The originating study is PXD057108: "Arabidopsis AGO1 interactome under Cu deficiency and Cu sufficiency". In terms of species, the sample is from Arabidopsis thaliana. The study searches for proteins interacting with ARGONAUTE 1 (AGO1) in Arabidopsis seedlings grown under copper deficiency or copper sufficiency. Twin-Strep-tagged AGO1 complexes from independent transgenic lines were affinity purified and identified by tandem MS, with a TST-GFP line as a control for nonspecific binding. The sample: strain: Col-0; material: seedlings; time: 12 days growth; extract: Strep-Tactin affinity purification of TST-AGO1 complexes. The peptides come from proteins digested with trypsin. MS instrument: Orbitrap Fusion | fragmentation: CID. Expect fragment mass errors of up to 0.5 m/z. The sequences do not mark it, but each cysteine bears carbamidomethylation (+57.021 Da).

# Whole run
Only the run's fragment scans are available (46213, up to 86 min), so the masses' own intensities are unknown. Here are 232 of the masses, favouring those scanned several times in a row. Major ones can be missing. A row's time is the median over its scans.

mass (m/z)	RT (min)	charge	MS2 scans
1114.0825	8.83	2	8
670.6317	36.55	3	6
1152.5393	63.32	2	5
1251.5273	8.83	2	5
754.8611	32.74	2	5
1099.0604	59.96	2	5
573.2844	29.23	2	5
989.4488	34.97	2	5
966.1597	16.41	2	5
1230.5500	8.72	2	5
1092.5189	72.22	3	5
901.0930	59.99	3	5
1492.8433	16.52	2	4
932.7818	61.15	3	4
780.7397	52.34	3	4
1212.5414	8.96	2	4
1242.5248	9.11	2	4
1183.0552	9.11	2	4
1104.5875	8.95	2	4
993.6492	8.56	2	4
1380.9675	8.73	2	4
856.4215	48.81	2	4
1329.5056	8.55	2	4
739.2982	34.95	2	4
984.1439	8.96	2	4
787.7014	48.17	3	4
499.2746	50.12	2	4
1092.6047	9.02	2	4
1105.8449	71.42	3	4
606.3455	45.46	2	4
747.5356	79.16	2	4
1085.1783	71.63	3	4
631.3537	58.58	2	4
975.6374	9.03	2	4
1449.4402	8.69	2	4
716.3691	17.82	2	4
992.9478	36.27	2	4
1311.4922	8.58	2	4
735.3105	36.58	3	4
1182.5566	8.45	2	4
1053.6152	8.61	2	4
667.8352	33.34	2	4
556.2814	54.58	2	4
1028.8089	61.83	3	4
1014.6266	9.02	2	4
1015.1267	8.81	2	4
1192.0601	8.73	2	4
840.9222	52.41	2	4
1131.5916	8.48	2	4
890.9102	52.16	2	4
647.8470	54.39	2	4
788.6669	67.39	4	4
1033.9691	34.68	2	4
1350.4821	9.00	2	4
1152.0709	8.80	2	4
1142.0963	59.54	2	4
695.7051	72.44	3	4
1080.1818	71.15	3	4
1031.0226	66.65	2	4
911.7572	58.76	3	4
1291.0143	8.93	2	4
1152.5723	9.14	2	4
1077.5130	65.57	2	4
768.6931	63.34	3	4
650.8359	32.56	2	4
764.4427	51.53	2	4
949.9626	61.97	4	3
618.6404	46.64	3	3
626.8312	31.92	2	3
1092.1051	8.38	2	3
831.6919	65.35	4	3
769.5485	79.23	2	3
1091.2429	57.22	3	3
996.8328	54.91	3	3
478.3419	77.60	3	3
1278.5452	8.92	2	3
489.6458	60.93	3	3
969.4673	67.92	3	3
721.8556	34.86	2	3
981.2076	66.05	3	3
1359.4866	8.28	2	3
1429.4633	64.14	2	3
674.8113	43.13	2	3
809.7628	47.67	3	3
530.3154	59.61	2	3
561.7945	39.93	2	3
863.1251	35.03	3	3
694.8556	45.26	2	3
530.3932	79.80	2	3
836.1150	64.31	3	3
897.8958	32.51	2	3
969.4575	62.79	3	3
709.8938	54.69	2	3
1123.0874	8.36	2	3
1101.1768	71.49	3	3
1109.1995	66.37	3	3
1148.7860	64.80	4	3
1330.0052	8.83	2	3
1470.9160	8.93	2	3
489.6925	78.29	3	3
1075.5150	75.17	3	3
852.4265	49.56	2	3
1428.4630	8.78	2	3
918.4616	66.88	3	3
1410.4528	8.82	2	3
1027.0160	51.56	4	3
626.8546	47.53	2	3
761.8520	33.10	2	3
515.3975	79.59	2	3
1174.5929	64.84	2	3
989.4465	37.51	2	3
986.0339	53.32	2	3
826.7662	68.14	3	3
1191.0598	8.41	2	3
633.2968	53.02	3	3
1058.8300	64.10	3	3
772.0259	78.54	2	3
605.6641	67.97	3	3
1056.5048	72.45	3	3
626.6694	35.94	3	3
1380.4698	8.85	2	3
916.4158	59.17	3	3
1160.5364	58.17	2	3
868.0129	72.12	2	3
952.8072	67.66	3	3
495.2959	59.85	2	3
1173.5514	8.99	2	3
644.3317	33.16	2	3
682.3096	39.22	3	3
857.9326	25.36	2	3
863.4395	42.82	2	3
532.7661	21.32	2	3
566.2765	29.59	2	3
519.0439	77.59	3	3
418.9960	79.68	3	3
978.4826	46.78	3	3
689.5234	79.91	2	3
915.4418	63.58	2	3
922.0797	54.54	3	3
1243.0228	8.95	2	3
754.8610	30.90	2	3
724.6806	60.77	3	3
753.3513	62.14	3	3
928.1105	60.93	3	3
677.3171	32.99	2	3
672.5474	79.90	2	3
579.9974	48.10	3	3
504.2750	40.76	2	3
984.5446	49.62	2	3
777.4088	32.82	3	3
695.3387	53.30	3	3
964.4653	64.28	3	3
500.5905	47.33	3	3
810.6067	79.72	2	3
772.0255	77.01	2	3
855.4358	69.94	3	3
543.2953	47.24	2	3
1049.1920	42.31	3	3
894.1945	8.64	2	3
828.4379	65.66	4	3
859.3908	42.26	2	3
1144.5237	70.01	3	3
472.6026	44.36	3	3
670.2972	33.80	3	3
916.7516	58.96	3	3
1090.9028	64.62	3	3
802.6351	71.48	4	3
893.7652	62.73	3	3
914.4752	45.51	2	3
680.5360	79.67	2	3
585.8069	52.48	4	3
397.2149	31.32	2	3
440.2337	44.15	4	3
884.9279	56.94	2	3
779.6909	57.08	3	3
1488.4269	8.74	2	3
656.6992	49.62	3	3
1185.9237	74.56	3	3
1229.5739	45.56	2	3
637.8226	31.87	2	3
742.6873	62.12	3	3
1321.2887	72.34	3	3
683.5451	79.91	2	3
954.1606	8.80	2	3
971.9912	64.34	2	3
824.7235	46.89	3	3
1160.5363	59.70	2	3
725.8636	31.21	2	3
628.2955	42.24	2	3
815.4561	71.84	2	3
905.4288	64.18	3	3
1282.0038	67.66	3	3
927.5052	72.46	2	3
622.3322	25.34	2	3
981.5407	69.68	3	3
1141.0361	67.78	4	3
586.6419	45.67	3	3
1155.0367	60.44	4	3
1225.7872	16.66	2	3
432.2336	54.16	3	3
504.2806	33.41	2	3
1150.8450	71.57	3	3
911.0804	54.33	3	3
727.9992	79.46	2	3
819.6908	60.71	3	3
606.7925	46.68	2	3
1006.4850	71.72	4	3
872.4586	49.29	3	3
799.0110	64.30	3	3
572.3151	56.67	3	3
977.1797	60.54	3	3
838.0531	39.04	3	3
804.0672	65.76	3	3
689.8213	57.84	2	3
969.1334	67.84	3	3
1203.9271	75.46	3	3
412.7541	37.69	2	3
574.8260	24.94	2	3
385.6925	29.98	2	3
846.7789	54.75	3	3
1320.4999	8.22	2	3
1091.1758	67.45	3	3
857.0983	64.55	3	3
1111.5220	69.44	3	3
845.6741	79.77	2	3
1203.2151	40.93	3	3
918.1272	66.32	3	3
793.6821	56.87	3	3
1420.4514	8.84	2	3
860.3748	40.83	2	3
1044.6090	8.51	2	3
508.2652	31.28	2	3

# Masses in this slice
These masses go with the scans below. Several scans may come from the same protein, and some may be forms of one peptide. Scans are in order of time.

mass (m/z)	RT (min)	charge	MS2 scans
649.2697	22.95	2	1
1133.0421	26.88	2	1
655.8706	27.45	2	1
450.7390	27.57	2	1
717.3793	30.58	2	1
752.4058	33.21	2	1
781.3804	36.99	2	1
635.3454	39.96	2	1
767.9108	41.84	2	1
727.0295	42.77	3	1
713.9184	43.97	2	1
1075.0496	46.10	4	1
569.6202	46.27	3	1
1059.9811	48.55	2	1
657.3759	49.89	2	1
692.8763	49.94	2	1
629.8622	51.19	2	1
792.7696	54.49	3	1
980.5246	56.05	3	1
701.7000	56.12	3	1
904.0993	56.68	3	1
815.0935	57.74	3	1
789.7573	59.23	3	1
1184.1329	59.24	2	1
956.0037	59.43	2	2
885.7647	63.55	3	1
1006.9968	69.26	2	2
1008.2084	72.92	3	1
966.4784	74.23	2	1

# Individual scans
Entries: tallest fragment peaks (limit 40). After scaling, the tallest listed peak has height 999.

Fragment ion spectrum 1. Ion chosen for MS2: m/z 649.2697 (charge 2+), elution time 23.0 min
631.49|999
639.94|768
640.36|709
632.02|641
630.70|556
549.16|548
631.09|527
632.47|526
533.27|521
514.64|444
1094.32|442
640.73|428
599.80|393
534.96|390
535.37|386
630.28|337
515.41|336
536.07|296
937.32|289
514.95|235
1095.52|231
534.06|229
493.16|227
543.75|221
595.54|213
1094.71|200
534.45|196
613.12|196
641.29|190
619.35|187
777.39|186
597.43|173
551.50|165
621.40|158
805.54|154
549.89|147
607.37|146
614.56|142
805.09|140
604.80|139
Leading candidate: VTCCHFSSDGK
Certainty: 0.99
Fragment annotation:
493.16  y5 or a4
549.16  y9++
599.80  y10++
777.39  y7
805.09  b6
937.32  y8
1094.32  b9

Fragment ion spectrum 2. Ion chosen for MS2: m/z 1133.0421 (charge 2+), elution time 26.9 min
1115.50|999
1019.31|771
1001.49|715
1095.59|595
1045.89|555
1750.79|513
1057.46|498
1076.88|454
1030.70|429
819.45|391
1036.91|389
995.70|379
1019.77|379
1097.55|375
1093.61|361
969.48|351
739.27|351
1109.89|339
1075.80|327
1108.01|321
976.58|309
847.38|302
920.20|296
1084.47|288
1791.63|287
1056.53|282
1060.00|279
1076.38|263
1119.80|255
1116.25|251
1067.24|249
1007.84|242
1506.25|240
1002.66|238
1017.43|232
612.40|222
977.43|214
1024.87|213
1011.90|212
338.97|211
Leading candidate: LSSLNPGSDEKTEETSDEKAK
Certainty: 0.90
Fragment annotation:
612.40  b6
739.27  b8-NH3
1060.00  b20++
1076.88  y20++
1750.79  y16

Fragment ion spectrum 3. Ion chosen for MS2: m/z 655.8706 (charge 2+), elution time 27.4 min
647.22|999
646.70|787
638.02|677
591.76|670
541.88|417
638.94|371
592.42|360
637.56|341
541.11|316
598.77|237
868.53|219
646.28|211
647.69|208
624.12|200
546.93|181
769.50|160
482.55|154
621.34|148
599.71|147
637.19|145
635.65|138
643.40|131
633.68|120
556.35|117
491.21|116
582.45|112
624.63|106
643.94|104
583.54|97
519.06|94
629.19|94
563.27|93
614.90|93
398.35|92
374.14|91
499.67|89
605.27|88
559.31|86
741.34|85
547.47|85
Leading candidate: TVELVEEHKVK
Certainty: 0.99
Fragment annotation:
374.14  y3
647.22  parent-H2O++
769.50  y6
868.53  y7

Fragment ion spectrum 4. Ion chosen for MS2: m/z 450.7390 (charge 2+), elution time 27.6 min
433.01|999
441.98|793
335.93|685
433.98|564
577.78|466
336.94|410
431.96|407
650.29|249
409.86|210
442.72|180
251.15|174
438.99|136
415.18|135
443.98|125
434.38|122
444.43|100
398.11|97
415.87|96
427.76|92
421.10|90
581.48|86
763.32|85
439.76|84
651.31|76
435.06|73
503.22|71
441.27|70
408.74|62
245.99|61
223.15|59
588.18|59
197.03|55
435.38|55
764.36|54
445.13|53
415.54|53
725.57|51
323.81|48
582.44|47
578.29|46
Leading candidate: HLFQEAR
Certainty: 0.98
Fragment annotation:
223.15  a2
245.99  y2
251.15  b2
398.11  b3
441.98  parent-H2O++
503.22  y4
650.29  y5
651.31  y5 13C
763.32  y6
764.36  y6 13C

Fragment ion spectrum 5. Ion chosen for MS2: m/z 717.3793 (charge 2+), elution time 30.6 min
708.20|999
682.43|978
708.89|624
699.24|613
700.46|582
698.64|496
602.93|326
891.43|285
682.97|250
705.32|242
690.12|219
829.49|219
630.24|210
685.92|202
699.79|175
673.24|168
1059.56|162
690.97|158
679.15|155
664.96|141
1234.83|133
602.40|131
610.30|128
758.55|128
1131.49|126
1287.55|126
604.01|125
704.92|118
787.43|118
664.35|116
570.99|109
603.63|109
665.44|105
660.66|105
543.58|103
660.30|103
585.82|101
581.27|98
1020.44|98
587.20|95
Leading candidate: SSEATEAKEAVAIK
Certainty: 0.90
Fragment annotation:
587.20  b6-H2O
630.24  y6
708.20  parent-H2O++
758.55  y7
787.43  b8-NH3
829.49  y8
1059.56  y10
1287.55  b13

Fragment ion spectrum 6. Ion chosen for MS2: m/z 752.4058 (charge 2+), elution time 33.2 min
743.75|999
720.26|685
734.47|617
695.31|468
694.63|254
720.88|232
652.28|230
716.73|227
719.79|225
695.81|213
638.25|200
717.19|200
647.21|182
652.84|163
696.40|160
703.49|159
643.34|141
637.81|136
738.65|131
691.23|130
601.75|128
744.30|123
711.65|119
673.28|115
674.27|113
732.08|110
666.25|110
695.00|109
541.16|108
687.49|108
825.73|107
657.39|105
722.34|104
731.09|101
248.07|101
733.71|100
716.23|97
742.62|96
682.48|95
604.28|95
Leading candidate: ISTGAQNDLEKVTK
Certainty: 0.90
Fragment annotation:
248.07  y2
541.16  b6-NH3
604.28  y5
743.75  parent-H2O++

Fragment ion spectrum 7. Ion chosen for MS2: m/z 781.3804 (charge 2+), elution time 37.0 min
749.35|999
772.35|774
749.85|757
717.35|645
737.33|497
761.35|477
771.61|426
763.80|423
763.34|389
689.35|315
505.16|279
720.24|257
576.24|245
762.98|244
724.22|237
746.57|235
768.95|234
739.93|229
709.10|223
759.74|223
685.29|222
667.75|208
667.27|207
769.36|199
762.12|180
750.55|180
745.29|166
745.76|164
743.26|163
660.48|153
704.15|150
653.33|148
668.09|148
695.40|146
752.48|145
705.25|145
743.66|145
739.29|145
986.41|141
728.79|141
Leading candidate: SNAQEEDVIAGSSVR
Certainty: 0.60
Competing matches: anything else 0.40
Fragment annotation:
505.16  y5
576.24  y6
689.35  y7
772.35  parent-H2O++
986.41  b9

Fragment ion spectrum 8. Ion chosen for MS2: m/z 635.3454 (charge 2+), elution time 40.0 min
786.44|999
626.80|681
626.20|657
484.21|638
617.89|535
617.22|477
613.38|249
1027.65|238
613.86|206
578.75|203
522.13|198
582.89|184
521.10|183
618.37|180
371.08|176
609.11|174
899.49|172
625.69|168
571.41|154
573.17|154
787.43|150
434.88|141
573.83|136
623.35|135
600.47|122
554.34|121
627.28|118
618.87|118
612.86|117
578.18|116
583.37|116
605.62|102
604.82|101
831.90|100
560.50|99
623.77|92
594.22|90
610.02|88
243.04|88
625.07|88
Leading candidate: NQQLPGSAVDIK
Certainty: 0.90
Fragment annotation:
243.04  b2
371.08  b3
484.21  b4
626.80  parent-H2O++
786.44  y8
787.43  y8 13C
899.49  y9
1027.65  y10

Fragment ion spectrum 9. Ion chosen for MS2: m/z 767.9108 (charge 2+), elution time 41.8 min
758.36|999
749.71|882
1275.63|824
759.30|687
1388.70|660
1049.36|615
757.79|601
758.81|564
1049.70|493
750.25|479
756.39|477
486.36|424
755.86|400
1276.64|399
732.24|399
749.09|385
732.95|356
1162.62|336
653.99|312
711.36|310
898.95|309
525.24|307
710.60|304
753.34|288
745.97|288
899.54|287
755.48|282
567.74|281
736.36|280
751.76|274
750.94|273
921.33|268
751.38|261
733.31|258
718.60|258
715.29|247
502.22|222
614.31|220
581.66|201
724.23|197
Leading candidate: YIREEENDLLIK
Certainty: 0.90
Fragment annotation:
486.36  y4
525.24  b8++
715.29  y6
1049.36  b8
1162.62  b9
1275.63  b10
1276.64  b10 13C
1388.70  b11

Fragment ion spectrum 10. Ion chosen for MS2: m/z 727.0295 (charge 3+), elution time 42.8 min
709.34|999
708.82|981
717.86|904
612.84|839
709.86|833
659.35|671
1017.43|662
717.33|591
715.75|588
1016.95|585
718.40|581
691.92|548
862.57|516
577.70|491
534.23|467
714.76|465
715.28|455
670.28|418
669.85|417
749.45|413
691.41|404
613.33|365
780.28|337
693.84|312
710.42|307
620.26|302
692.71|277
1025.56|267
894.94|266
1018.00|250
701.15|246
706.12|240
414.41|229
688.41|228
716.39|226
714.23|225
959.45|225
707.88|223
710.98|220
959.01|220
Leading candidate: TNEKHSEVAASYIETQMIK
Certainty: 0.90
Fragment annotation:
534.23  b10++
577.70  b11++
620.26  y5
659.35  b12++
715.75  b13++
749.45  y6
780.28  b14++
862.57  y7
894.94  b16++
1017.43  b18++
1025.56  y8

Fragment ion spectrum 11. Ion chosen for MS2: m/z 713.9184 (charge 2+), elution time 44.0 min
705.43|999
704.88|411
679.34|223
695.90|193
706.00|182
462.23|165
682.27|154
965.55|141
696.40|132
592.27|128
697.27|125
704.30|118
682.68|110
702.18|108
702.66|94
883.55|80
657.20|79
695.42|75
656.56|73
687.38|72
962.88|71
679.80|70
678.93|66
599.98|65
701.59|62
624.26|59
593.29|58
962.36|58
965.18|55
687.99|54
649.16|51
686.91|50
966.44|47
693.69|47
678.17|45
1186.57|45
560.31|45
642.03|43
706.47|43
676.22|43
Leading candidate: QLVNEDAIIKGVK
Certainty: 0.90
Fragment annotation:
682.27  b6-NH3
704.88  parent-H2O++
883.55  b8

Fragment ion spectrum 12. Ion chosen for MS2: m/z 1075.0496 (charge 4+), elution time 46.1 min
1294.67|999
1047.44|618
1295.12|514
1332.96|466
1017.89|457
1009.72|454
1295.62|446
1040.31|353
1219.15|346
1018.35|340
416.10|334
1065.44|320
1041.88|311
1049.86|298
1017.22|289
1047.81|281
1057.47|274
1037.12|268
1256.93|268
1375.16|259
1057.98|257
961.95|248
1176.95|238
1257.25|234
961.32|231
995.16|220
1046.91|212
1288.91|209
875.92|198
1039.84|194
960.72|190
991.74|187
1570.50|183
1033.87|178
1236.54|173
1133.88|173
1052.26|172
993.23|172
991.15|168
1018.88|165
Leading candidate: no peptide assigned

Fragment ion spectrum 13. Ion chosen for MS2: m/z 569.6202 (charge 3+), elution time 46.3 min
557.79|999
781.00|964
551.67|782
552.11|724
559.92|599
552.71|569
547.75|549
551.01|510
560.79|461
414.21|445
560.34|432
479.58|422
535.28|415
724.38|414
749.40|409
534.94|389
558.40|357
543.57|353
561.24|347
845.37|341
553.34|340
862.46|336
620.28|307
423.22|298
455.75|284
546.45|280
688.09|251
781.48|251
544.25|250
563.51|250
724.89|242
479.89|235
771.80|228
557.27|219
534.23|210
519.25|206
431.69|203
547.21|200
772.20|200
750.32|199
Compared with scan 10, the neutral mass is about 472.23 Da lighter. Shared peaks include scan 10's y5, y6 and y7. Moved by the same mass, divided by the ion's charge: scan 10's b13++ to 479.58 (b9++ here), b14++ to 544.25 (b10++ here), b18++ to 781.00 (b14++ here).
Leading candidate: HSEVAASYIETQMIK
Certainty: 0.99
Fragment annotation:
431.69  y7++
479.58  b9++
519.25  y4
544.25  b10++
557.27  y9++
620.28  y5
724.38  b13++
749.40  y6
750.32  y6 13C
781.00  b14++
845.37  b8
862.46  y7

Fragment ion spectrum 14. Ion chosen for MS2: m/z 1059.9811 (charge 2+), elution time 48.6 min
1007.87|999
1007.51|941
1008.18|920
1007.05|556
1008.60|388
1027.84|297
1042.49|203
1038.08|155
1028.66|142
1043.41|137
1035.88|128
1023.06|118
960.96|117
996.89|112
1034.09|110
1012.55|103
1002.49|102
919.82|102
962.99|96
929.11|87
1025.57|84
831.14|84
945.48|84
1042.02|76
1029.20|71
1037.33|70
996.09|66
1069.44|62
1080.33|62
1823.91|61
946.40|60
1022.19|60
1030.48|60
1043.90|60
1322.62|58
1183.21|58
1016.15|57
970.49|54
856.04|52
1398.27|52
Leading candidate: none found

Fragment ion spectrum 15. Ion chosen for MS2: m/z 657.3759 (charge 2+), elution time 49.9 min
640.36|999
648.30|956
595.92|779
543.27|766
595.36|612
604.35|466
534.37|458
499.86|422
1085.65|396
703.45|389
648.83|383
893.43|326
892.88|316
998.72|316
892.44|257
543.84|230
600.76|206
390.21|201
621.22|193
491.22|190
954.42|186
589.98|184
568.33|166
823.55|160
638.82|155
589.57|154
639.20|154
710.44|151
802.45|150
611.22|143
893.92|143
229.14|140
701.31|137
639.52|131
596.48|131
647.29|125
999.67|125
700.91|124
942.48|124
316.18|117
Leading candidate: VESPVVVITGASR
Certainty: 0.99
Fragment annotation:
229.14  b2
316.18  b3
390.21  y4
491.22  y5
499.86  y10++
543.27  y11++
604.35  y6
611.22  b6
648.30  parent-H2O++
703.45  y7
710.44  b7
802.45  y8
823.55  b8
998.72  y10
999.67  y10 13C
1085.65  y11

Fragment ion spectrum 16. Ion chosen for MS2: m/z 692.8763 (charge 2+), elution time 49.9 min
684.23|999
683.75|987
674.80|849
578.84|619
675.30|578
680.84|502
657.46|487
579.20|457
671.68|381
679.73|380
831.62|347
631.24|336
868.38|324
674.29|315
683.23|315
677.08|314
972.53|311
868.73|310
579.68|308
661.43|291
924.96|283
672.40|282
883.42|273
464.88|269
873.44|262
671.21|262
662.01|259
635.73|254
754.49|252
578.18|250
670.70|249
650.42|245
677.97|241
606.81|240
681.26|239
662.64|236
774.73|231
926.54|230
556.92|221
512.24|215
Leading candidate: ALEVVELEQQAR
Certainty: 0.90
Fragment annotation:
512.24  b5
631.24  y5
657.46  y11++
684.23  parent-H2O++
754.49  b7
873.44  y7
883.42  b8
972.53  y8

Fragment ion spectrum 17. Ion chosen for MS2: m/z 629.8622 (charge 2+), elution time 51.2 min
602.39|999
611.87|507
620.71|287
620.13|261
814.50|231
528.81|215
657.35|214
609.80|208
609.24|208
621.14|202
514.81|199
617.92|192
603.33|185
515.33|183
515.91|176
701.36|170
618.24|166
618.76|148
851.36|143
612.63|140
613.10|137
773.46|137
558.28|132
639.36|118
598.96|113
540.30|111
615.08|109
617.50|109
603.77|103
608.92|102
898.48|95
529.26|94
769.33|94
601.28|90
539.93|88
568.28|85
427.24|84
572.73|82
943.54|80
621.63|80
Leading candidate: TTLELVPLVHH
Certainty: 0.99
Fragment annotation:
427.24  b4-H2O
528.81  y9++
540.30  b5-H2O
558.28  b5
602.39  y5
603.33  y5 13C
639.36  b6-H2O
657.35  b6
701.36  y6
814.50  y7
943.54  y8

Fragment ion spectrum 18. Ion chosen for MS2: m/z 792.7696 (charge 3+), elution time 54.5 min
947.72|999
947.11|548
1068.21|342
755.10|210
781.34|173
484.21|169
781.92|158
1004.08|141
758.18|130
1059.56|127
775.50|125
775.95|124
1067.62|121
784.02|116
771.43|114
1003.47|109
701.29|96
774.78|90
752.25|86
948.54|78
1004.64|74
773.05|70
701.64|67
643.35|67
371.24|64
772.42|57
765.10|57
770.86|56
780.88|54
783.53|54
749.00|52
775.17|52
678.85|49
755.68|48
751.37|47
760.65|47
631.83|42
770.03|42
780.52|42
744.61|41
Leading candidate: NQQLPGSAVDIKSEINPVLTPR
Certainty: 0.60
Competing matches: anything else 0.40
Fragment annotation:
371.24  b3
484.21  b4
631.83  y18+++
755.10  y21+++
781.92  b15-H2O++ or y14-H2O++
947.11  y18++
1003.47  y19++
1067.62  y20++

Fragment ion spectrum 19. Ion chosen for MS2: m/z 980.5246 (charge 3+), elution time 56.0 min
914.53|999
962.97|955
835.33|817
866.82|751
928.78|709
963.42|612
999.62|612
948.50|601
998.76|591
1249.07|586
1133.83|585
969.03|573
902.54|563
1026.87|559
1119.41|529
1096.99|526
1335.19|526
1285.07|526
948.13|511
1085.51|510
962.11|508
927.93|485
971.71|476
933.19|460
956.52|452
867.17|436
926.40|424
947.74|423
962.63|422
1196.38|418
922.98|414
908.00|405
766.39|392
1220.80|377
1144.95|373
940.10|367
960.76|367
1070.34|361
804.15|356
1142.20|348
Leading candidate: no reliable match

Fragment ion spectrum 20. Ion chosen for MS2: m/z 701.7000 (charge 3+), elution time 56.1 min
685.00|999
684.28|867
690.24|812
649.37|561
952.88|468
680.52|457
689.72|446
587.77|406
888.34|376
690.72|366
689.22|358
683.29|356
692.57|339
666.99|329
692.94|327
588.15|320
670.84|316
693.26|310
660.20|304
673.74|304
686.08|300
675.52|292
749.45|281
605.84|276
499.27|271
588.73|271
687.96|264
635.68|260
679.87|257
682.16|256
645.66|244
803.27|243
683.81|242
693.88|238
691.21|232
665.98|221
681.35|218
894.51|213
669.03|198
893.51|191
Leading candidate: LDQGREDLIGLSGYSGLGPR
Certainty: 0.90
Fragment annotation:
499.27  y5
605.84  b11++
645.66  y13++
649.37  b12++
669.03  b13-H2O++
749.45  y7
803.27  b15++
888.34  b17++
893.51  y9

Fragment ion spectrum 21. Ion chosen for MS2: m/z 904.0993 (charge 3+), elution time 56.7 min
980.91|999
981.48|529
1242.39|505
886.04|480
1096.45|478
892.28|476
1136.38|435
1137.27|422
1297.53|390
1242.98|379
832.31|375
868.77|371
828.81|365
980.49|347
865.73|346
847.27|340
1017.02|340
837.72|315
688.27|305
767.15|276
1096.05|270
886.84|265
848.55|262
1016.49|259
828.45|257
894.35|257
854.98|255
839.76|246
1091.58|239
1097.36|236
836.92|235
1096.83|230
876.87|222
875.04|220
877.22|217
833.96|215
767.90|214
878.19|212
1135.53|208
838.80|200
Leading candidate: LLYECAPMSFIVEQAGGKGSDGHSR at M+1
Certainty: 0.60
Competing matches: anything else 0.40
Fragment annotation:
828.45  y23+++
847.27  b7
876.87  b15++
980.91  y19++
1016.49  y20++
1096.45  y21++
1242.39  y23++

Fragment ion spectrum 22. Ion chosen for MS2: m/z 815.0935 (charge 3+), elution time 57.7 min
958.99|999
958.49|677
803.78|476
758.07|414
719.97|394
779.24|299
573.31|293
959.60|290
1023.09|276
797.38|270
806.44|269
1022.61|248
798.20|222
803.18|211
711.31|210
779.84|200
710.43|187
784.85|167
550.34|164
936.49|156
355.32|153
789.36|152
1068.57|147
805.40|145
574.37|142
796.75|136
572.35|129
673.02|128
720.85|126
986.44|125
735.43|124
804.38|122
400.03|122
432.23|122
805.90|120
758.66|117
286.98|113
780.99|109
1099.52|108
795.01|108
Leading candidate: NGDLKPYVVLYLDQDHPLSTR
Certainty: 0.90
Fragment annotation:
400.03  b4
550.34  b10++
573.31  y5
574.37  y5 13C
673.02  y11++
710.43  y6
719.97  y18+++
758.07  y19+++
779.24  y13++
958.99  y16++
986.44  b9
1022.61  y17++
1068.57  y9
1099.52  b10

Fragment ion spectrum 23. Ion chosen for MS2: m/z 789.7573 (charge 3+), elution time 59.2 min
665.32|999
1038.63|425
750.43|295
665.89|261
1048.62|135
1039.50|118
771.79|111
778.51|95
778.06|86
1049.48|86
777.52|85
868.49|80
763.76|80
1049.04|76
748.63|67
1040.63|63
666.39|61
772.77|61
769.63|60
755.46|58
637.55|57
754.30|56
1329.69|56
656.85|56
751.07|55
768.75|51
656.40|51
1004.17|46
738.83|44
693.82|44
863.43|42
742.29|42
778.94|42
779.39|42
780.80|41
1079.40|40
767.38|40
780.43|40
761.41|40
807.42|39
Leading candidate: TAVPEGSLIGIPGSNQGSNNLTLK
Certainty: 0.60
Competing matches: anything else 0.40
Fragment annotation:
665.32  y13++
750.43  y15++
755.46  b8
761.41  b16++
863.43  y17++
868.49  b9
1004.17  b21++
1038.63  b11
1039.50  b11 13C
1048.62  y21++
1329.69  y13

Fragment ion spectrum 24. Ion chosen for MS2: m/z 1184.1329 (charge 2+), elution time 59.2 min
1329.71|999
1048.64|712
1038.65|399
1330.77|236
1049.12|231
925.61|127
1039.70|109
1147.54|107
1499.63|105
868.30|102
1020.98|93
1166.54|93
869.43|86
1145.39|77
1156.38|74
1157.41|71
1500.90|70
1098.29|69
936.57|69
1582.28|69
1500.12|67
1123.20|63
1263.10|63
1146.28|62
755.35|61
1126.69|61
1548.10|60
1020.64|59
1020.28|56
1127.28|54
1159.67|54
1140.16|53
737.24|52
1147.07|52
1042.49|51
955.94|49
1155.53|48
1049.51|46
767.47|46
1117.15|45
Leading candidate: TAVPEGSLIGIPGSNQGSNNLTLK
Certainty: 0.90
Fragment annotation:
755.35  b8
868.30  b9
925.61  b10
1020.64  b11-H2O
1038.65  b11
1039.70  b11 13C
1048.64  y21++
1098.29  y22++
1329.71  y13
1330.77  y13 13C
1499.63  y15

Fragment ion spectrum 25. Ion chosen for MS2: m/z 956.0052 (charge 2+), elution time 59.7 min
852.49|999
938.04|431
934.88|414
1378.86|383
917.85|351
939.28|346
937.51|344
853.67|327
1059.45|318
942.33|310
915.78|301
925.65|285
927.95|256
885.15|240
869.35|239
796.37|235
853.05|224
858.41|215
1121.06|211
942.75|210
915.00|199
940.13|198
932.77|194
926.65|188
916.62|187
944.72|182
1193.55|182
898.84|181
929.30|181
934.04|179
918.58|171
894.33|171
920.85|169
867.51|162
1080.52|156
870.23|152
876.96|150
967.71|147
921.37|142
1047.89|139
Leading candidate: FGDNVGQLLDPSHASILK
Certainty: 0.90
Fragment annotation:
852.49  y8
967.71  y9
1059.45  b10
1080.52  y10
1193.55  y11
1378.86  y13

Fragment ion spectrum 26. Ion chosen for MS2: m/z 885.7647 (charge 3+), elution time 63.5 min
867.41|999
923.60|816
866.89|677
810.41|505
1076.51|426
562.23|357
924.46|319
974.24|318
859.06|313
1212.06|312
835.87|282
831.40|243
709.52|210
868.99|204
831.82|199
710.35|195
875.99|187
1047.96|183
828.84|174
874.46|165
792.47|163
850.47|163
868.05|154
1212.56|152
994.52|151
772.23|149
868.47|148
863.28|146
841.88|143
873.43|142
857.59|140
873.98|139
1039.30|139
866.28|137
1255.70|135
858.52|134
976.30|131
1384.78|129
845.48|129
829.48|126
Leading candidate: EAEEVAKQIEEYGGQAITFGGDVSK
Certainty: 0.90
Fragment annotation:
562.23  y6
709.52  y7
792.47  y8-H2O
810.41  y8
829.48  y16++
831.40  b15++
866.89  b16++
923.60  y9 or b17++
974.24  b18++
994.52  y10
1047.96  b19++
1076.51  b20++
1212.06  b23++

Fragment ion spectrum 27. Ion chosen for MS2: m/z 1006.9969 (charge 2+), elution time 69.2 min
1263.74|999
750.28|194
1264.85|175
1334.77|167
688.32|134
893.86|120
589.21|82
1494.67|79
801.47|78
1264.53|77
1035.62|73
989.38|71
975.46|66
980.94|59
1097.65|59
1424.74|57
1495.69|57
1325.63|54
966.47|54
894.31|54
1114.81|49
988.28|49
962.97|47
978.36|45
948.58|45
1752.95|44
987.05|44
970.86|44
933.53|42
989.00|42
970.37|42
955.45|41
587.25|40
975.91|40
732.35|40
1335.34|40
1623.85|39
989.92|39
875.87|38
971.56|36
Leading candidate: LLYECAPMSFIVEQAGGK
Certainty: 0.99
Fragment annotation:
589.21  y6
688.32  y7
732.35  b6-H2O
750.28  b6
801.47  y8
893.86  y16++
948.58  y9
978.36  b8
1035.62  y10
1263.74  y12
1325.63  b11
1334.77  y13
1424.74  b12
1494.67  y14
1495.69  y14 13C
1623.85  y15
1752.95  b15

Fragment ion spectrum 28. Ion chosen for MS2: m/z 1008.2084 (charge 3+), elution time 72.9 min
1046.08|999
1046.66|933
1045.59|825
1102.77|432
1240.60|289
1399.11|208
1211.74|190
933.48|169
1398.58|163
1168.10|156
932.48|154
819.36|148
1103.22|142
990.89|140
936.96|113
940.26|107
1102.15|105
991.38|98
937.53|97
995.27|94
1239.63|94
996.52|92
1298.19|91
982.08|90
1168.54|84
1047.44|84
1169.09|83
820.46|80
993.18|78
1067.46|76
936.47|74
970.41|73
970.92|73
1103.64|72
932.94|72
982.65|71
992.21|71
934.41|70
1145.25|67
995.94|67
Leading candidate: LIDSDGSMIPELINSLELVRPSGRPQGK at M+1
Certainty: 0.40
Competing matches: LIDSDGSMIPELIN(+0.98)SLELVRPSGRPQGK 0.15; LIDSDGSMIPELINSLELVRPSGRPQ(+0.98)GK 0.05; anything else 0.40
Either deamidation, or the instrument picked a heavier isotope.
Fragment annotation under the best match:
819.36  b8
820.46  b8 13C
932.48  b9 or y17++
970.41  y27+++
970.92  b18++
982.65  y9
1046.08  y19++
1102.15  y20++
1168.10  y21++
1239.63  y23++
1398.58  y26++

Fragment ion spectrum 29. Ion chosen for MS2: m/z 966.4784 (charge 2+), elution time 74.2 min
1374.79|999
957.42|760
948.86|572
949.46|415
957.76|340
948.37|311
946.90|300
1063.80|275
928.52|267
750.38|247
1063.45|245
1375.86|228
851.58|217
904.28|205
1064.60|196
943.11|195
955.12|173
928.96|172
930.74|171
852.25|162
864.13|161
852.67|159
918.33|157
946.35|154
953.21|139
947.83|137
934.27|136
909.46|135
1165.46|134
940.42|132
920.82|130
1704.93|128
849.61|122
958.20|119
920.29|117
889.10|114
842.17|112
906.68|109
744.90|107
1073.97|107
Leading candidate: QVSENPDVVDVMLDLMK
Certainty: 0.90
Fragment annotation:
744.90  y13++
750.38  y6
849.61  y7
957.42  parent-H2O++
1063.80  y9
1064.60  y9 13C
1165.46  b11-NH3
1374.79  y12
1375.86  y12 13C
1704.93  y15

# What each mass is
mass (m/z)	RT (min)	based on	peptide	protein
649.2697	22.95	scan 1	VTCCHFSSDGK	LUG
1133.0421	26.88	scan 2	LSSLNPGSDEKTEETSDEKAK	HHL1
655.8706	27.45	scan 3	TVELVEEHKVK	FTSH3
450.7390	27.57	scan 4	HLFQEAR	FTSH3
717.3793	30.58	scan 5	SSEATEAKEAVAIK	hypothetical protein (A0A5S9TFP6)
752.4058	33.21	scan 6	ISTGAQNDLEKVTK	FTSH3 (or a close relative)
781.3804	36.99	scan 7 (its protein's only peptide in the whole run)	SNAQEEDVIAGSSVR (uncertain)	PAT09, if the peptide is right (rests on one peptide)
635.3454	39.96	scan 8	NQQLPGSAVDIK	LUG
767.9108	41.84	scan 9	YIREEENDLLIK	CYP71B7
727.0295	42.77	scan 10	TNEKHSEVAASYIETQMIK	LUG
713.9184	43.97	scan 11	QLVNEDAIIKGVK	Nicalin (A0A654FDL4)
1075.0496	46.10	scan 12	unknown	-
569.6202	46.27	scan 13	HSEVAASYIETQMIK	LUG
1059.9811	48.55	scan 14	unknown	-
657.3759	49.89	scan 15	VESPVVVITGASR	At1g24360
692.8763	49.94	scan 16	ALEVVELEQQAR	APUM4
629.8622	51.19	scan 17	TTLELVPLVHH	CYP71B7
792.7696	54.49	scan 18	NQQLPGSAVDIKSEINPVLTPR (uncertain)	LUG, if the peptide is right
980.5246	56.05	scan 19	unknown	-
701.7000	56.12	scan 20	LDQGREDLIGLSGYSGLGPR	APUM4
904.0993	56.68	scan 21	LLYECAPMSFIVEQAGGKGSDGHSR at M+1 (uncertain)	CFBP1, if the peptide is right
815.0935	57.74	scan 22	NGDLKPYVVLYLDQDHPLSTR	Calcium-dependent lipid-binding (CaLB domain) family protein (Q9LNV0)
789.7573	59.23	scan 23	TAVPEGSLIGIPGSNQGSNNLTLK (uncertain)	LUG, if the peptide is right
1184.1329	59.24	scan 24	TAVPEGSLIGIPGSNQGSNNLTLK	LUG
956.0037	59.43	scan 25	FGDNVGQLLDPSHASILK	LUG
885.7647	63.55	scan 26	EAEEVAKQIEEYGGQAITFGGDVSK	At1g24360
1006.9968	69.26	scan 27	LLYECAPMSFIVEQAGGK	CFBP1
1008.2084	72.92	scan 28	LIDSDGSMIPELINSLELVRPSGRPQGK at M+1 (only a guess)	Calcium-dependent lipid-binding (CaLB domain) family protein (Q9LNV0), if the peptide is right
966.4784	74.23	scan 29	QVSENPDVVDVMLDLMK	CYP71B7

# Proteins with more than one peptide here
- Scans 1, 8, 10, 13, 24 and 25: 6 peptides of Transcriptional corepressor LEUNIG (LUG, Q9FUY2). These scans cover residues 67-85, 244-261, 289-300, 311-334 and 654-664 of its 931 residues. Scans 18 and 23 may belong here too.
- Scans 3, 4 and 6: 3 peptides of ATP-dependent zinc metalloprotease FTSH 3, mitochondrial (FTSH3, Q84WU8). These scans cover residues 405-411, 655-668 and 724-734 of its 809 residues. 1 of the peptides could also come from a close relative.
- Scans 9, 17 and 29: 3 peptides of Cytochrome P450 71B7 (CYP71B7, Q96514). These scans cover residues 146-157, 264-280 and 494-504 of its 504 residues.
- Scans 15 and 26: 2 peptides of 3-oxoacyl-[acyl-carrier-protein] reductase, chloroplastic (At1g24360, P33207). These scans cover residues 74-86 and 113-137 of its 319 residues.
- Scans 16 and 20: 2 peptides of Pumilio homolog 4 (APUM4, Q9SS47). These scans cover residues 203-222 and 757-768 of its 1003 residues.